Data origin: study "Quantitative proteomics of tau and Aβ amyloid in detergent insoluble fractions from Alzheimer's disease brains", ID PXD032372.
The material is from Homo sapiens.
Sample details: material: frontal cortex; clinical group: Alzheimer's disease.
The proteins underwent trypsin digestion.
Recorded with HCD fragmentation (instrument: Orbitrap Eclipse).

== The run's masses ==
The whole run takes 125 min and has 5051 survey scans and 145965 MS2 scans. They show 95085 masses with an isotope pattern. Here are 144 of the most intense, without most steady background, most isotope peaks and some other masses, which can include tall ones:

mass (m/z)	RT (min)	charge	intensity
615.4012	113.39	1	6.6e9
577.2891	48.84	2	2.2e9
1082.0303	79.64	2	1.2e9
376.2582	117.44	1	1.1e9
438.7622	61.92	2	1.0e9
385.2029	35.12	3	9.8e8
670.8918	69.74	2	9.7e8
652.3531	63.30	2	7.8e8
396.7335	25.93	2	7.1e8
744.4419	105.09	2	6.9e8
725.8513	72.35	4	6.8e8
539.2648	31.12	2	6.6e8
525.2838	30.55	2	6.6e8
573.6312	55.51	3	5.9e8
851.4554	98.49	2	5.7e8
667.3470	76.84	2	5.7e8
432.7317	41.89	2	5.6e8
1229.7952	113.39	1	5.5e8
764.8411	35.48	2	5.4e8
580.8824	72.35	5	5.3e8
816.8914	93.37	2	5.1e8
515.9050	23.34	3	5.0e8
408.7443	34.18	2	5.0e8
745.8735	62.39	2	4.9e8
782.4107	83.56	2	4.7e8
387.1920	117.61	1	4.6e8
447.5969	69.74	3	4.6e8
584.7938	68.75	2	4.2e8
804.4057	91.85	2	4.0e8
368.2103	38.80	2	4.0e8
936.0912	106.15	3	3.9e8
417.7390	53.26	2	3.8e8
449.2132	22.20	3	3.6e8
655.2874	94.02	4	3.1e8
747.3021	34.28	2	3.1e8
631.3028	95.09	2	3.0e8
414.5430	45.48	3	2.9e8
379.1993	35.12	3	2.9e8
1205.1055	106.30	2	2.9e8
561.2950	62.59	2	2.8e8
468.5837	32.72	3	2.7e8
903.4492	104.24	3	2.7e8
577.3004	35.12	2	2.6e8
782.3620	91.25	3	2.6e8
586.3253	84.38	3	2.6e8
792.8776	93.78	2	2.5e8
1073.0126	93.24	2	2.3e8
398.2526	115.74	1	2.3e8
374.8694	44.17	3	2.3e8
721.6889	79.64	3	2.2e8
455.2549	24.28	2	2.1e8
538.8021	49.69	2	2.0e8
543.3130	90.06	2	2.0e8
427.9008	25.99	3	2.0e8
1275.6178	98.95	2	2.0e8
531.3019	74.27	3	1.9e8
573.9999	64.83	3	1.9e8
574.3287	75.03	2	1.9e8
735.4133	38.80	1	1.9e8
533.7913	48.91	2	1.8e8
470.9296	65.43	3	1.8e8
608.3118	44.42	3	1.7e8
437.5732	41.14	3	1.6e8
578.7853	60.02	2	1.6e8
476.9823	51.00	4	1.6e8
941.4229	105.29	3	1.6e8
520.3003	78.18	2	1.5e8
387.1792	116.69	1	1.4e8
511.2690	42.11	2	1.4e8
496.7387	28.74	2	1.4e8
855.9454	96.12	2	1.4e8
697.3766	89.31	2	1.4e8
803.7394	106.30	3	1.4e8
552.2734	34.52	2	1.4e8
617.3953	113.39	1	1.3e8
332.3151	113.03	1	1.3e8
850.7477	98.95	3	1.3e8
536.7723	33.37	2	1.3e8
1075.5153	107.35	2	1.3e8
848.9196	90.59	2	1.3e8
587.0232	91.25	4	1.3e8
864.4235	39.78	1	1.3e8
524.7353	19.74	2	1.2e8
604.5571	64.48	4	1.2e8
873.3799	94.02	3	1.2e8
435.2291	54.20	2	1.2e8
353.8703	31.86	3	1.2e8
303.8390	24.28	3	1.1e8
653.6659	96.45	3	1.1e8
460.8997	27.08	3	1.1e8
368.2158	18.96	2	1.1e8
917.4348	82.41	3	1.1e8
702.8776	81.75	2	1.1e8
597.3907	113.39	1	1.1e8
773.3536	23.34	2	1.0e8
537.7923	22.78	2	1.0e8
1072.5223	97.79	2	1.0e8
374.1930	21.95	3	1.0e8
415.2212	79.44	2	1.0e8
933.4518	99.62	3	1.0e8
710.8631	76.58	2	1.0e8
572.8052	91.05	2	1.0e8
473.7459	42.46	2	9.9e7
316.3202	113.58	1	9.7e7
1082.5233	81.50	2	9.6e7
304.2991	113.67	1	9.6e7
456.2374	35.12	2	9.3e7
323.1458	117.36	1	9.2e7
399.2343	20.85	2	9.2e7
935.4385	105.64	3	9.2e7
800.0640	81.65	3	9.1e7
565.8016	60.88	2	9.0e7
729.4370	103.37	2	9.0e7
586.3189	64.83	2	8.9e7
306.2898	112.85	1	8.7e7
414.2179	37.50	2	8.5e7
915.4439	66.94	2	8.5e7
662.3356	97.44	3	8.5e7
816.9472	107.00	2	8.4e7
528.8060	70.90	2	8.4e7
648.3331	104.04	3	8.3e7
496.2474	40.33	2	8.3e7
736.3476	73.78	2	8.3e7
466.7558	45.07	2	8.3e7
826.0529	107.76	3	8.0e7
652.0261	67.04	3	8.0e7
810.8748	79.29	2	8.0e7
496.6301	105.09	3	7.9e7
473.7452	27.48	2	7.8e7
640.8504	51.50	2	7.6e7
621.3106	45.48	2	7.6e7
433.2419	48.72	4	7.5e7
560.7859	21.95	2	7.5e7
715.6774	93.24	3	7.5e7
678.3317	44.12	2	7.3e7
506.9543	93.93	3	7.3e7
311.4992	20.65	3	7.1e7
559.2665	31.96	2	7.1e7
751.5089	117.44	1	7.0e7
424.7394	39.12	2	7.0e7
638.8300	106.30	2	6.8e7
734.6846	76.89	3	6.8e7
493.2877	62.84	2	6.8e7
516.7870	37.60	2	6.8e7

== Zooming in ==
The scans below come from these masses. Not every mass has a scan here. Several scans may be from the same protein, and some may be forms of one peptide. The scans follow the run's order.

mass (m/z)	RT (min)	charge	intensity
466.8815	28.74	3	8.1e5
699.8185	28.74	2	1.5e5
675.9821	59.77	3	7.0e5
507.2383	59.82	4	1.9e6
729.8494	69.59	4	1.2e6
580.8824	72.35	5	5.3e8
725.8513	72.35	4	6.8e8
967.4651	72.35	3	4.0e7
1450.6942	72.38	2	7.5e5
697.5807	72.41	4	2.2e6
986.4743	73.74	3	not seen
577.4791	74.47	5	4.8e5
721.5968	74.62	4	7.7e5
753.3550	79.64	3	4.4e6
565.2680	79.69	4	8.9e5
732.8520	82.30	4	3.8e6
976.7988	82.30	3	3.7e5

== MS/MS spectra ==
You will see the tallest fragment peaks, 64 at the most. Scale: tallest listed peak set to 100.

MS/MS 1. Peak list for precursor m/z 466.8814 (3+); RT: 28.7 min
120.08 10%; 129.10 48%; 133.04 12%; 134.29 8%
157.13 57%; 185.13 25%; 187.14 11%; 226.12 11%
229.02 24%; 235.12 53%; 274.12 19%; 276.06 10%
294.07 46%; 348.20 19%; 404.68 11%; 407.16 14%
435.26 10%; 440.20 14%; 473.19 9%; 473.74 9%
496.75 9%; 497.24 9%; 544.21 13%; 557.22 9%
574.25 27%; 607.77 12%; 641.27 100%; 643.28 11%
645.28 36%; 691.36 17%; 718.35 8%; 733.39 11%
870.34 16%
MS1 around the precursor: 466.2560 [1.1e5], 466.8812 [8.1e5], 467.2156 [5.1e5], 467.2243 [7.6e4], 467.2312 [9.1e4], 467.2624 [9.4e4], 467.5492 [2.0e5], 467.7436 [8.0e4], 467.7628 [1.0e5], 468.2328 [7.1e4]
Peaks accounted for:
133.04 → Imm-C(cam)
157.13 → a2
185.13 → b2
235.12 → int. PH
274.12 → int. LC[+57.0215]
276.06 → y2-H2O
294.07 → y2
348.20 → int. PHL
407.16 → y3
496.75 → b9++
544.21 → y4
607.77 → y10++
641.27 → y5
643.28 → y11++
870.34 → y7
Peptide call: LATDKNDPHLC[+57.0215]D (confidence 0.99)

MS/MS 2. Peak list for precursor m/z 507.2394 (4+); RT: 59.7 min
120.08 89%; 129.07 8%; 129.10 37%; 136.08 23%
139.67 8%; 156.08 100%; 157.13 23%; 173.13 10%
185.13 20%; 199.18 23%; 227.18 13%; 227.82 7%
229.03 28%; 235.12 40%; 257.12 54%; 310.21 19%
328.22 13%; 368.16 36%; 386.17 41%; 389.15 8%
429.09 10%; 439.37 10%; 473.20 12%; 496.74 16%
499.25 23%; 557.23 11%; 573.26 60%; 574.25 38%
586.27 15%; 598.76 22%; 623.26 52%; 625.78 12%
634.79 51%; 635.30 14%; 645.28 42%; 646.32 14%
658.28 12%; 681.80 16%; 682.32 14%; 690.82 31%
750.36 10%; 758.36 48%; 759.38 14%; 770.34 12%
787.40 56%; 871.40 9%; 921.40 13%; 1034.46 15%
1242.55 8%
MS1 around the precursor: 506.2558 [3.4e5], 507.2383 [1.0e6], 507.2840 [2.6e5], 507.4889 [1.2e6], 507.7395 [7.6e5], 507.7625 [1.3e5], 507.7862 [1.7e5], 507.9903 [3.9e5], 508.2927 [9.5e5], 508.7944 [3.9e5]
Compared with scan 1, the neutral mass is about 627.31 Da heavier. Shared peaks include scan 1's b2 and b9++. Shifted by that mass: scan 1's y3 to 1034.46 (y8 here).
Peaks accounted for:
120.08 → Imm-F
129.07 → y2++
156.08 → y1
157.13 → a2
185.13 → b2
235.12 → int. PH
257.12 → y2
368.16 → y3-H2O
386.17 → y3
473.20 → int. DKND
496.74 → b9++
499.25 → y4
586.27 → y9++
623.26 → int. PHLC[+57.0215]D
625.78 → y10-H2O++
634.79 → y10++
646.32 → y5
681.80 → b12-H2O++
690.82 → b12++
758.36 → b7
921.40 → y15++
1034.46 → y8
Peptide call: LATDKNDPHLC[+57.0215]DFIETH (confidence 0.99)

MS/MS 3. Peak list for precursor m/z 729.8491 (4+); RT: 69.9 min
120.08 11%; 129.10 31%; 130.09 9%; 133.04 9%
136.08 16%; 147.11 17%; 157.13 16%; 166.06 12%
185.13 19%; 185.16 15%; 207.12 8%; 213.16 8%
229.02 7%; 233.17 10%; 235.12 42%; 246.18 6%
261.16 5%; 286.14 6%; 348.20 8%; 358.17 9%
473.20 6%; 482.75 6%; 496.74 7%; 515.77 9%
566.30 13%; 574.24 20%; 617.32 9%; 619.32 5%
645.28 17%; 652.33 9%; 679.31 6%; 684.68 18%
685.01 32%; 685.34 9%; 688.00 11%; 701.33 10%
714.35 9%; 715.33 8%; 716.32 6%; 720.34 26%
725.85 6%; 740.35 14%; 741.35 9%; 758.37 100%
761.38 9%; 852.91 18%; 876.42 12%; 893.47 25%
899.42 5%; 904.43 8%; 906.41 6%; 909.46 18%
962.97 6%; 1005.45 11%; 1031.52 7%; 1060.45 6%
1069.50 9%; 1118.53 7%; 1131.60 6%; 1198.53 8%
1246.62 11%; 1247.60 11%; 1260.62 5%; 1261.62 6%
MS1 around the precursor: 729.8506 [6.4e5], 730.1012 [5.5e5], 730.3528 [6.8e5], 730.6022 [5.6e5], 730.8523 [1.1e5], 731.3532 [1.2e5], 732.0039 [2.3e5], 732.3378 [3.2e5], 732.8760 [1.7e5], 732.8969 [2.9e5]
Peaks accounted for: none
Peptide call: unassigned

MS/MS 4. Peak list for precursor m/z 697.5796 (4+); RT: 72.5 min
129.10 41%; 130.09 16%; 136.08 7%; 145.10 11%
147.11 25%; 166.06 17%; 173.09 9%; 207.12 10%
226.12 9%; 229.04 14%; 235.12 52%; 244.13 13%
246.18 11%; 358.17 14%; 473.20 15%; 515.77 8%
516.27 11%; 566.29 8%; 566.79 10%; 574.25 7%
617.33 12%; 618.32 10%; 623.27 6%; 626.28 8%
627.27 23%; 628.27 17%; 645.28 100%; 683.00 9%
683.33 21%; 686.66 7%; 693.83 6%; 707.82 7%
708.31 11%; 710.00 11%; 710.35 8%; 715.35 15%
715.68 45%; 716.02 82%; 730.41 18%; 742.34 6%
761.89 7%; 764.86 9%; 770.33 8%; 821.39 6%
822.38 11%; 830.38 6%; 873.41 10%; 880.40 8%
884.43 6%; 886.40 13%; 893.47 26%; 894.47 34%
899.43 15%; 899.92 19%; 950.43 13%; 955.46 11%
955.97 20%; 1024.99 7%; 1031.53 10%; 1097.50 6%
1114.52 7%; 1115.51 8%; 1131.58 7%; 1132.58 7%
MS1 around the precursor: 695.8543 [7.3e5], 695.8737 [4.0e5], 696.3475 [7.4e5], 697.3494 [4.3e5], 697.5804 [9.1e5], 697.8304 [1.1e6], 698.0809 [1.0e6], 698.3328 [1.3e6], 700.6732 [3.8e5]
Peaks accounted for:
129.10 → y1-H2O
130.09 → y1-NH3
136.08 → Imm-Y
145.10 → a2
147.11 → y1
173.09 → b2
246.18 → y2
358.17 → int. DKN
473.20 → int. DKND
515.77 → y8++
566.29 → y9++
566.79 → y9++ 13C
617.33 → y5
627.27 → b6-H2O
645.28 → b6
730.41 → y6
742.34 → b7
770.33 → int. PHLC[+57.0215]DF
893.47 → y7
1131.58 → y9
1132.58 → y9 13C
Peptide call: ATDKNDPHLC[+57.0215]DFIETHYLNEQVK (confidence 0.99)

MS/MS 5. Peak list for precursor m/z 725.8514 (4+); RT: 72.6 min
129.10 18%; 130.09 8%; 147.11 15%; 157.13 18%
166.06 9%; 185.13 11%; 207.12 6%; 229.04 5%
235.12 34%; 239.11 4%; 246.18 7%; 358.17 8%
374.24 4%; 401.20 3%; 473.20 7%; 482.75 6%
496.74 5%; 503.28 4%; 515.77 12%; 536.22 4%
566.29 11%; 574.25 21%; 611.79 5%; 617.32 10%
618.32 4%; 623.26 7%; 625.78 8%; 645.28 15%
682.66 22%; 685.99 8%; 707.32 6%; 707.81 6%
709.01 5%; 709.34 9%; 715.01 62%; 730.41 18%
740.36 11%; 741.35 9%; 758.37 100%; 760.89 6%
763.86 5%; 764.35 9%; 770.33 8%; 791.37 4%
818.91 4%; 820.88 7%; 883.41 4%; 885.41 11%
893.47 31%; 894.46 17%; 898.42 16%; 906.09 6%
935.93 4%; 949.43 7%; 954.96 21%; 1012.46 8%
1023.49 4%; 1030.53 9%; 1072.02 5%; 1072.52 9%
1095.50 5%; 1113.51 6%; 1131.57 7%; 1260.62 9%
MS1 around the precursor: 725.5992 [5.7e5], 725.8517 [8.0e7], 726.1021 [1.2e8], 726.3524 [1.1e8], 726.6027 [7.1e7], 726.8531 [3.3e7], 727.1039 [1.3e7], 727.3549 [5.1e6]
Compared with scan 4, this peptide measures about 113.09 Da heavier. Shared peaks include that scan's y1, y2, y5, y6, y7, y8++, y9 and y9++. Shifted by that mass: scan 4's b6 to 758.37 (b7 here).
Peaks accounted for:
129.10 → y1-H2O
130.09 → y1-NH3
147.11 → y1
157.13 → a2
185.13 → b2
207.12 → int. PH-CO
235.12 → int. PH
239.11 → int. TH
246.18 → y2
358.17 → int. DKN
374.24 → y3
401.20 → b4
473.20 → int. DKND
496.74 → b9++
503.28 → y4
515.77 → y8++
536.22 → int. LC[+57.0215]DF
566.29 → y9++
617.32 → y5
623.26 → int. PHLC[+57.0215]D
682.66 → y16+++
715.01 → y17+++
730.41 → y6
740.36 → b7-H2O
758.37 → b7
760.89 → y12++
764.35 → b13++
770.33 → int. PHLC[+57.0215]DF
791.37 → y19+++
820.88 → b14++
885.41 → b15++
893.47 → y7
898.42 → y14++
906.09 → y22+++
935.93 → b16++
954.96 → y15++
1023.49 → y16++
1030.53 → y8
1072.02 → y17++
1072.52 → y17++ 13C
1131.57 → y9
1260.62 → y10
Peptide call: LATDKNDPHLC[+57.0215]DFIETHYLNEQVK (confidence 0.99)

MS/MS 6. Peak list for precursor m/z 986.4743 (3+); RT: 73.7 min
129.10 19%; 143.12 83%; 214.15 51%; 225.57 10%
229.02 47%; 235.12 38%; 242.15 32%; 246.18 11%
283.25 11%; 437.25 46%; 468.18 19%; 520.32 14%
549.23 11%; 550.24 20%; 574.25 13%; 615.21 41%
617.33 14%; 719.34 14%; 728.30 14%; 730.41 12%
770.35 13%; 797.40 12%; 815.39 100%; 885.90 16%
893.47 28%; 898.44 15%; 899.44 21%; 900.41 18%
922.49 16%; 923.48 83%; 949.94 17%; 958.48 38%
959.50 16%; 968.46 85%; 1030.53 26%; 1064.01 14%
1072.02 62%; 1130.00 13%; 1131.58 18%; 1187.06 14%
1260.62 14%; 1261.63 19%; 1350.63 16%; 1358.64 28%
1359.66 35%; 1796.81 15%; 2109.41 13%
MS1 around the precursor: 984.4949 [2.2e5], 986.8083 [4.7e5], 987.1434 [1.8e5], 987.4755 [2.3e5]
Peaks accounted for:
129.10 → y1-H2O
143.12 → a1
214.15 → a2
242.15 → b2
246.18 → y2
617.33 → y5
719.34 → b12++
730.41 → y6
815.39 → b7
893.47 → y7
1030.53 → y8
1072.02 → y17++
1131.58 → y9
1260.62 → y10
1261.63 → y10 13C
1358.64 → y22++
Peptide call: [+57.0215]-LATDKNDPHLC[+57.0215]DFIETHYLNEQVK (confidence 0.30)

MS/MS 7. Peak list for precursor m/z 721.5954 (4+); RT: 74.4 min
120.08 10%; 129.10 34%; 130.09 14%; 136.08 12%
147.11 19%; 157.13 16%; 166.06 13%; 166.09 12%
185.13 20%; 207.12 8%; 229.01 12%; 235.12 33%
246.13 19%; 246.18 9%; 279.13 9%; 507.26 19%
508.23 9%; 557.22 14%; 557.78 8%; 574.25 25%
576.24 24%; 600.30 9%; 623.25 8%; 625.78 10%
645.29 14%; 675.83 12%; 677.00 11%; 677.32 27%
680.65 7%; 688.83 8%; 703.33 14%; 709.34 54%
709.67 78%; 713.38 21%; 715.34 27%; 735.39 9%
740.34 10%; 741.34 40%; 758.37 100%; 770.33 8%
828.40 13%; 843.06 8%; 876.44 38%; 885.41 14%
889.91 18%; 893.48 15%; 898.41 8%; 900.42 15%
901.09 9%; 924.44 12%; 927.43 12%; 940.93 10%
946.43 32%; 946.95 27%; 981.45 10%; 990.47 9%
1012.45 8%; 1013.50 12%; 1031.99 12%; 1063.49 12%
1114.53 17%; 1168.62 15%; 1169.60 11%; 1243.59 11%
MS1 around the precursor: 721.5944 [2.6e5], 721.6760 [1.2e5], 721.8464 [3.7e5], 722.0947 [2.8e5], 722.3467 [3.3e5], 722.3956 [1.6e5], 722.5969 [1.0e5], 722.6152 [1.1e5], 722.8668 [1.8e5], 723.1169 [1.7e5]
Peaks accounted for:
120.08 → Imm-F
129.10 → y1-H2O
130.09 → y1-NH3
136.08 → Imm-Y
147.11 → y1
157.13 → a2
185.13 → b2
207.12 → int. PH-CO
235.12 → int. PH
246.18 → y2
507.26 → y8++
508.23 → int. PHLC[+57.0215]
557.78 → y9++
600.30 → y5
709.34 → y17+++
709.67 → y17+++ 13C
713.38 → y6
741.34 → b7-NH3
758.37 → b7
770.33 → int. PHLC[+57.0215]DF
828.40 → y20+++
876.44 → y7
885.41 → b15++
889.91 → y14++
900.42 → y22+++
927.43 → b16-NH3++
946.43 → y15++
1013.50 → y8
1063.49 → y17++
1114.53 → y9
1243.59 → y10
Peptide call: LATDKNDPHLC[+57.0215]DFIETHYLN[-17.0265]EQVK (confidence 0.50); alternatively LATDKNDPHLC[+57.0215]DFIETHYLNEQ[-17.0265]VK (confidence 0.25)

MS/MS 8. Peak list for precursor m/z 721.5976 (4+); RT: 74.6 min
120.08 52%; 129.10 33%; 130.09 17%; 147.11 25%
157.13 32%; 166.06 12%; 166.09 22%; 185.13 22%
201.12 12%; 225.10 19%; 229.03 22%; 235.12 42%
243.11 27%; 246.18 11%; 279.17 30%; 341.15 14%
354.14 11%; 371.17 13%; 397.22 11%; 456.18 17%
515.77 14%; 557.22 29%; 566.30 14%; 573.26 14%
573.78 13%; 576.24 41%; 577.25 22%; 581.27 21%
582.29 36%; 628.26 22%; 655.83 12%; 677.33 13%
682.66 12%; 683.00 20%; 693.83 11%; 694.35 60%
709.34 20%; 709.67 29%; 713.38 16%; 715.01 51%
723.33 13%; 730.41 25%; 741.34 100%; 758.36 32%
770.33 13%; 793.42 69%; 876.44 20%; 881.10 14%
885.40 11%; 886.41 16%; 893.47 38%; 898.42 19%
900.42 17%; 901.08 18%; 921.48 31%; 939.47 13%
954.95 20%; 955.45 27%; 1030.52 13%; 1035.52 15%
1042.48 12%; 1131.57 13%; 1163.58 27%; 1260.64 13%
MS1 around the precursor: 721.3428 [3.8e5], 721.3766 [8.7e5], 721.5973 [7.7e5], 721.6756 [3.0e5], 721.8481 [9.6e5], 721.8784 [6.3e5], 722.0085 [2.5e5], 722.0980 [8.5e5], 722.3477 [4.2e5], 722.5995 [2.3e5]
Compared with scan 5, the neutral mass is about 17.02 Da lighter. The peaks in common include that scan's y8++, y9, y9++, y10, y14++, y15++, y16+++ and y17+++. Shifted by that mass, divided by the ion's charge: that scan's b7 to 741.34, y22+++ to 900.42.
Peaks accounted for:
120.08 → Imm-F
129.10 → y1-H2O
130.09 → y1-NH3
147.11 → y1
157.13 → a2
185.13 → b2
246.18 → y2
341.15 → int. DKN[-17.0265]
371.17 → b7++
515.77 → y8++
566.30 → y9++
682.66 → y16+++
683.00 → y16+++ 13C
713.38 → y6-NH3
715.01 → y17+++
723.33 → b7-H2O
730.41 → y6
741.34 → b7
770.33 → int. PHLC[+57.0215]DF
876.44 → y7-NH3
893.47 → y7
898.42 → y14++
900.42 → y22+++
954.95 → y15++
955.45 → y15++ 13C
1030.52 → y8
1131.57 → y9
1260.64 → y10
Peptide call: LATDKN[-17.0265]DPHLC[+57.0215]DFIETHYLNEQVK (confidence 0.65)

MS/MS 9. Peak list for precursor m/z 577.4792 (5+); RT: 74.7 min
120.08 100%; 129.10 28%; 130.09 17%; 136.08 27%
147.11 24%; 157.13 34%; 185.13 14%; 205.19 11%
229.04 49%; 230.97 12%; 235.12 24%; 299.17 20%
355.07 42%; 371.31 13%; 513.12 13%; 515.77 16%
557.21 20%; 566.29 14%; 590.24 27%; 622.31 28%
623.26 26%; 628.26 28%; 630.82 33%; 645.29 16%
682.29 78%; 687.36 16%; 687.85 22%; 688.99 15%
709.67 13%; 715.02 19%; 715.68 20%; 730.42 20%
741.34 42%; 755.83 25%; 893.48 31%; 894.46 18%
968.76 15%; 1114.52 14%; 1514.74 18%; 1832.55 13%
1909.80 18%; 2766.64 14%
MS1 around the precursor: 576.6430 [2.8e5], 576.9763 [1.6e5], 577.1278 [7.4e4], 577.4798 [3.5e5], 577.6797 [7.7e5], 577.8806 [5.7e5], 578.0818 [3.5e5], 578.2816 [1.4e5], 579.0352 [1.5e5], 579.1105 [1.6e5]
Peaks accounted for:
120.08 → Imm-F
129.10 → y1-H2O
130.09 → y1-NH3
136.08 → Imm-Y
147.11 → y1
157.13 → a2
185.13 → b2
235.12 → int. PH
515.77 → y8++
566.29 → y9++
622.31 → y10-NH3++
630.82 → y10++
682.29 → b12++
687.36 → y11++
687.85 → y11++ 13C
715.02 → y17+++
730.42 → y6
741.34 → b7
755.83 → b13++
893.48 → y7
Peptide call: LATDKN[-17.0265]DPHLC[+57.0215]DFIETHYLNEQVK (confidence 0.35)

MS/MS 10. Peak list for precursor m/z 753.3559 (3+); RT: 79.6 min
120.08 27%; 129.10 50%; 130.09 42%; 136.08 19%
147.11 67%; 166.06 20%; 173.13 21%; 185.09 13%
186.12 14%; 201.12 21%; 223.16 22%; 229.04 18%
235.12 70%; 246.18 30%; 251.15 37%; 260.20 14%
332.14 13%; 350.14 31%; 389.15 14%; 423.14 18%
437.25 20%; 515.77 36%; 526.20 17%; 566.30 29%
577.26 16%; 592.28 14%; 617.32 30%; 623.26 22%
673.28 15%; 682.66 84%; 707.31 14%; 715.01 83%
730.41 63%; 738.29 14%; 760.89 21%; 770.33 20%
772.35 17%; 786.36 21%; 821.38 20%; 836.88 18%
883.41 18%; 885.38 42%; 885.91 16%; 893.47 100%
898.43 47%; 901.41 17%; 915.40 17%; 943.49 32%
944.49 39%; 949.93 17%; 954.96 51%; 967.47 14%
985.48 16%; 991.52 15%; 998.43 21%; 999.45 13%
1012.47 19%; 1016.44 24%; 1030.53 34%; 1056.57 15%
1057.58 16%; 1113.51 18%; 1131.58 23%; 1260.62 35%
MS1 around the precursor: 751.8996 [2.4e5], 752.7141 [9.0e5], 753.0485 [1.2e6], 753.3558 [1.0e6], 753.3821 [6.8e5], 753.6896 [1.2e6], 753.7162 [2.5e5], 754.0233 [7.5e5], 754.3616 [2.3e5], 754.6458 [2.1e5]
Compared with scan 4, this peptide measures about 529.24 Da lighter. Shared peaks include scan 4's y1, y2, y5, y6, y7, y8++, y9 and y9++.
Peaks accounted for:
120.08 → Imm-F
129.10 → y1-H2O
130.09 → y1-NH3
136.08 → Imm-Y
147.11 → y1
185.09 → a2
223.16 → int. HL-CO
235.12 → int. PH
246.18 → y2
251.15 → int. HL
332.14 → b3-H2O
350.14 → b3
389.15 → int. LC[+57.0215]D
423.14 → int. C[+57.0215]DF
515.77 → y8++
526.20 → int. HLC[+57.0215]D
566.30 → y9++
617.32 → y5
623.26 → b5
682.66 → y16+++
715.01 → y17+++
730.41 → y6
738.29 → b6
760.89 → y12++
770.33 → int. PHLC[+57.0215]DF
821.38 → b13++
893.47 → y7
898.43 → y14++
954.96 → y15++
998.43 → b8
1030.53 → y8
1131.58 → y9
1260.62 → y10
Peptide call: DPHLC[+57.0215]DFIETHYLNEQVK (confidence 0.99)

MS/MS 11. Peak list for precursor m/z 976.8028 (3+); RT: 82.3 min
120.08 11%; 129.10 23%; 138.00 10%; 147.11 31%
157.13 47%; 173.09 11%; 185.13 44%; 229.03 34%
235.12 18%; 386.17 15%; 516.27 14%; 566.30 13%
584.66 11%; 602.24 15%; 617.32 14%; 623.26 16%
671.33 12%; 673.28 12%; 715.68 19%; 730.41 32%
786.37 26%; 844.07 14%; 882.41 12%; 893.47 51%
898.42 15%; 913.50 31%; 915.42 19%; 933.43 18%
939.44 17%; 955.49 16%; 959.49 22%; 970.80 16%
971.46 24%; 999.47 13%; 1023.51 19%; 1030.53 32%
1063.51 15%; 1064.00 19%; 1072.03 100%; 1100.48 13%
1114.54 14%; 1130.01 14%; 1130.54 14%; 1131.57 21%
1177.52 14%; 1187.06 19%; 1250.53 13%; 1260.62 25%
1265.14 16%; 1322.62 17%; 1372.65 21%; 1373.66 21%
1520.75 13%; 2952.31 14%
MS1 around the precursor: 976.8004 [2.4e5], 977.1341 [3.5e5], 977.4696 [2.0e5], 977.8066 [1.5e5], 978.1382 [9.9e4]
Compared with scan 5, the neutral mass is about 28.01 Da heavier. Shared peaks include that scan's y7, y8, y9, y9++, y10, y14++, y16++ and y17++. Moved by the same mass, divided by the ion's charge: scan 5's b7 to 786.37, y22+++ to 915.42.
Peaks accounted for:
120.08 → Imm-F
129.10 → y1-H2O
147.11 → y1
157.13 → a2
173.09 → int. AT
185.13 → b2
235.12 → int. PH
386.17 → int. DK[+27.9949]N
566.30 → y9++
617.32 → y5
623.26 → int. PHLC[+57.0215]D
671.33 → b6
730.41 → y6
786.37 → b7
893.47 → y7
898.42 → y14++
915.42 → y22+++
970.80 → precursor-H2O+++
1023.51 → y16++
1030.53 → y8
1063.51 → y17-NH3++
1072.03 → y17++
1114.54 → y9-NH3
1131.57 → y9
1260.62 → y10
1372.65 → y22++
1520.75 → y12
Peptide call: LATDK[+27.9949]NDPHLC[+57.0215]DFIETHYLNEQVK (confidence 0.85); alternatively LAT[+27.9949]DKNDPHLC[+57.0215]DFIETHYLNEQVK (confidence 0.05)

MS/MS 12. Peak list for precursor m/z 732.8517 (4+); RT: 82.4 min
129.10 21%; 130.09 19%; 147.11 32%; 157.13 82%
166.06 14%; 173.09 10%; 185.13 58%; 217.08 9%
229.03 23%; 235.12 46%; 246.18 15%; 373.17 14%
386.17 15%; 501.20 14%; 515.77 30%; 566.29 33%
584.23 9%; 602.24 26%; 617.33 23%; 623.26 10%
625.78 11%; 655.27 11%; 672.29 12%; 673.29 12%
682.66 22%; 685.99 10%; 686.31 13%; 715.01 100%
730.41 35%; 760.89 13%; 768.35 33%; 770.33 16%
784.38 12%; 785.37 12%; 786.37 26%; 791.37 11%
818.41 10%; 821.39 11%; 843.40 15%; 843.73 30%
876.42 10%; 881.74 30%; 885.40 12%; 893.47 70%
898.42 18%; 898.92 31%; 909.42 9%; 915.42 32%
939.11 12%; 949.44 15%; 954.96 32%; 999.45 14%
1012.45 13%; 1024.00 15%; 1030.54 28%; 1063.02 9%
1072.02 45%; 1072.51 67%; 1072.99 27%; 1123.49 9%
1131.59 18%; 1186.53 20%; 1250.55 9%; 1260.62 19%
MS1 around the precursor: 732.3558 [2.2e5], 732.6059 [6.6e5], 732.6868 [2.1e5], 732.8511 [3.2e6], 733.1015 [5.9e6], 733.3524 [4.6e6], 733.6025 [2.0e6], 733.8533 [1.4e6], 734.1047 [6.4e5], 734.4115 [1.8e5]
The same neutral mass as scan 11, at another charge and at about the same time. Shared peaks include scan 11's y7, y8, y9, y9++, y10, y14++, y17++ and y22+++.
Peaks accounted for:
129.10 → y1-H2O
130.09 → y1-NH3
147.11 → y1
157.13 → a2
173.09 → int. AT
185.13 → b2
217.08 → int. TD
235.12 → int. PH
246.18 → y2
373.17 → int. TDK[+27.9949]
386.17 → int. DK[+27.9949]N
501.20 → int. DK[+27.9949]ND
515.77 → y8++
566.29 → y9++
617.33 → y5
623.26 → int. PHLC[+57.0215]D
682.66 → y16+++
715.01 → y17+++
730.41 → y6
760.89 → y12++
768.35 → b7-H2O
770.33 → int. PHLC[+57.0215]DF
786.37 → b7
791.37 → y19+++
818.41 → y13++
843.40 → y20+++
843.73 → y20+++ 13C
881.74 → y21+++
893.47 → y7
898.42 → y14++
898.92 → y14++ 13C
915.42 → y22+++
939.11 → y23+++
954.96 → y15++
1030.54 → y8
1063.02 → y17-H2O++
1072.02 → y17++
1131.59 → y9
1186.53 → y19++
1260.62 → y10
Peptide call: LATDK[+27.9949]NDPHLC[+57.0215]DFIETHYLNEQVK (confidence 0.80)

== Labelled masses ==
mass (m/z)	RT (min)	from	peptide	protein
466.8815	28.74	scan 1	LATDKNDPHLC[+57.0215]D	FTH1
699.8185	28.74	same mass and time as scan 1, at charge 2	LATDKNDPHLC[+57.0215]D	FTH1
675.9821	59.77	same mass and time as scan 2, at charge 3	LATDKNDPHLC[+57.0215]DFIETH	FTH1
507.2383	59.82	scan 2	LATDKNDPHLC[+57.0215]DFIETH	FTH1
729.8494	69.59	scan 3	unknown	-
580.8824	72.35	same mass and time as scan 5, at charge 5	LATDKNDPHLC[+57.0215]DFIETHYLNEQVK	FTH1
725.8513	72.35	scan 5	LATDKNDPHLC[+57.0215]DFIETHYLNEQVK	FTH1
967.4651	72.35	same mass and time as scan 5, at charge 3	LATDKNDPHLC[+57.0215]DFIETHYLNEQVK	FTH1
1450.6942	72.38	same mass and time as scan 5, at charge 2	LATDKNDPHLC[+57.0215]DFIETHYLNEQVK	FTH1
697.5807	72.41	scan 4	ATDKNDPHLC[+57.0215]DFIETHYLNEQVK	FTH1
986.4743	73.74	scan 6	[+57.0215]-LATDKNDPHLC[+57.0215]DFIETHYLNEQVK (only a guess)	FTH1, if the peptide is right
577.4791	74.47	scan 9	LATDKN[-17.0265]DPHLC[+57.0215]DFIETHYLNEQVK (only a guess)	FTH1, if the peptide is right
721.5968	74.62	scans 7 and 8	LATDKN[-17.0265]DPHLC[+57.0215]DFIETHYLNEQVK (uncertain)	FTH1, if the peptide is right
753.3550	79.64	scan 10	DPHLC[+57.0215]DFIETHYLNEQVK	FTH1
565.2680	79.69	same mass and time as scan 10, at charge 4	DPHLC[+57.0215]DFIETHYLNEQVK	FTH1
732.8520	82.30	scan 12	LATDK[+27.9949]NDPHLC[+57.0215]DFIETHYLNEQVK (uncertain)	FTH1, if the peptide is right
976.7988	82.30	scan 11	LATDK[+27.9949]NDPHLC[+57.0215]DFIETHYLNEQVK (site uncertain)	FTH1

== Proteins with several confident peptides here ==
- Scans 1, 2, 4, 5, 10 and 11: 5 peptides of Ferritin heavy chain (FTH1, P02794). These scans cover residues 121-144 of its 183 residues. Scans 6, 7, 8, 9 and 12 may belong here too.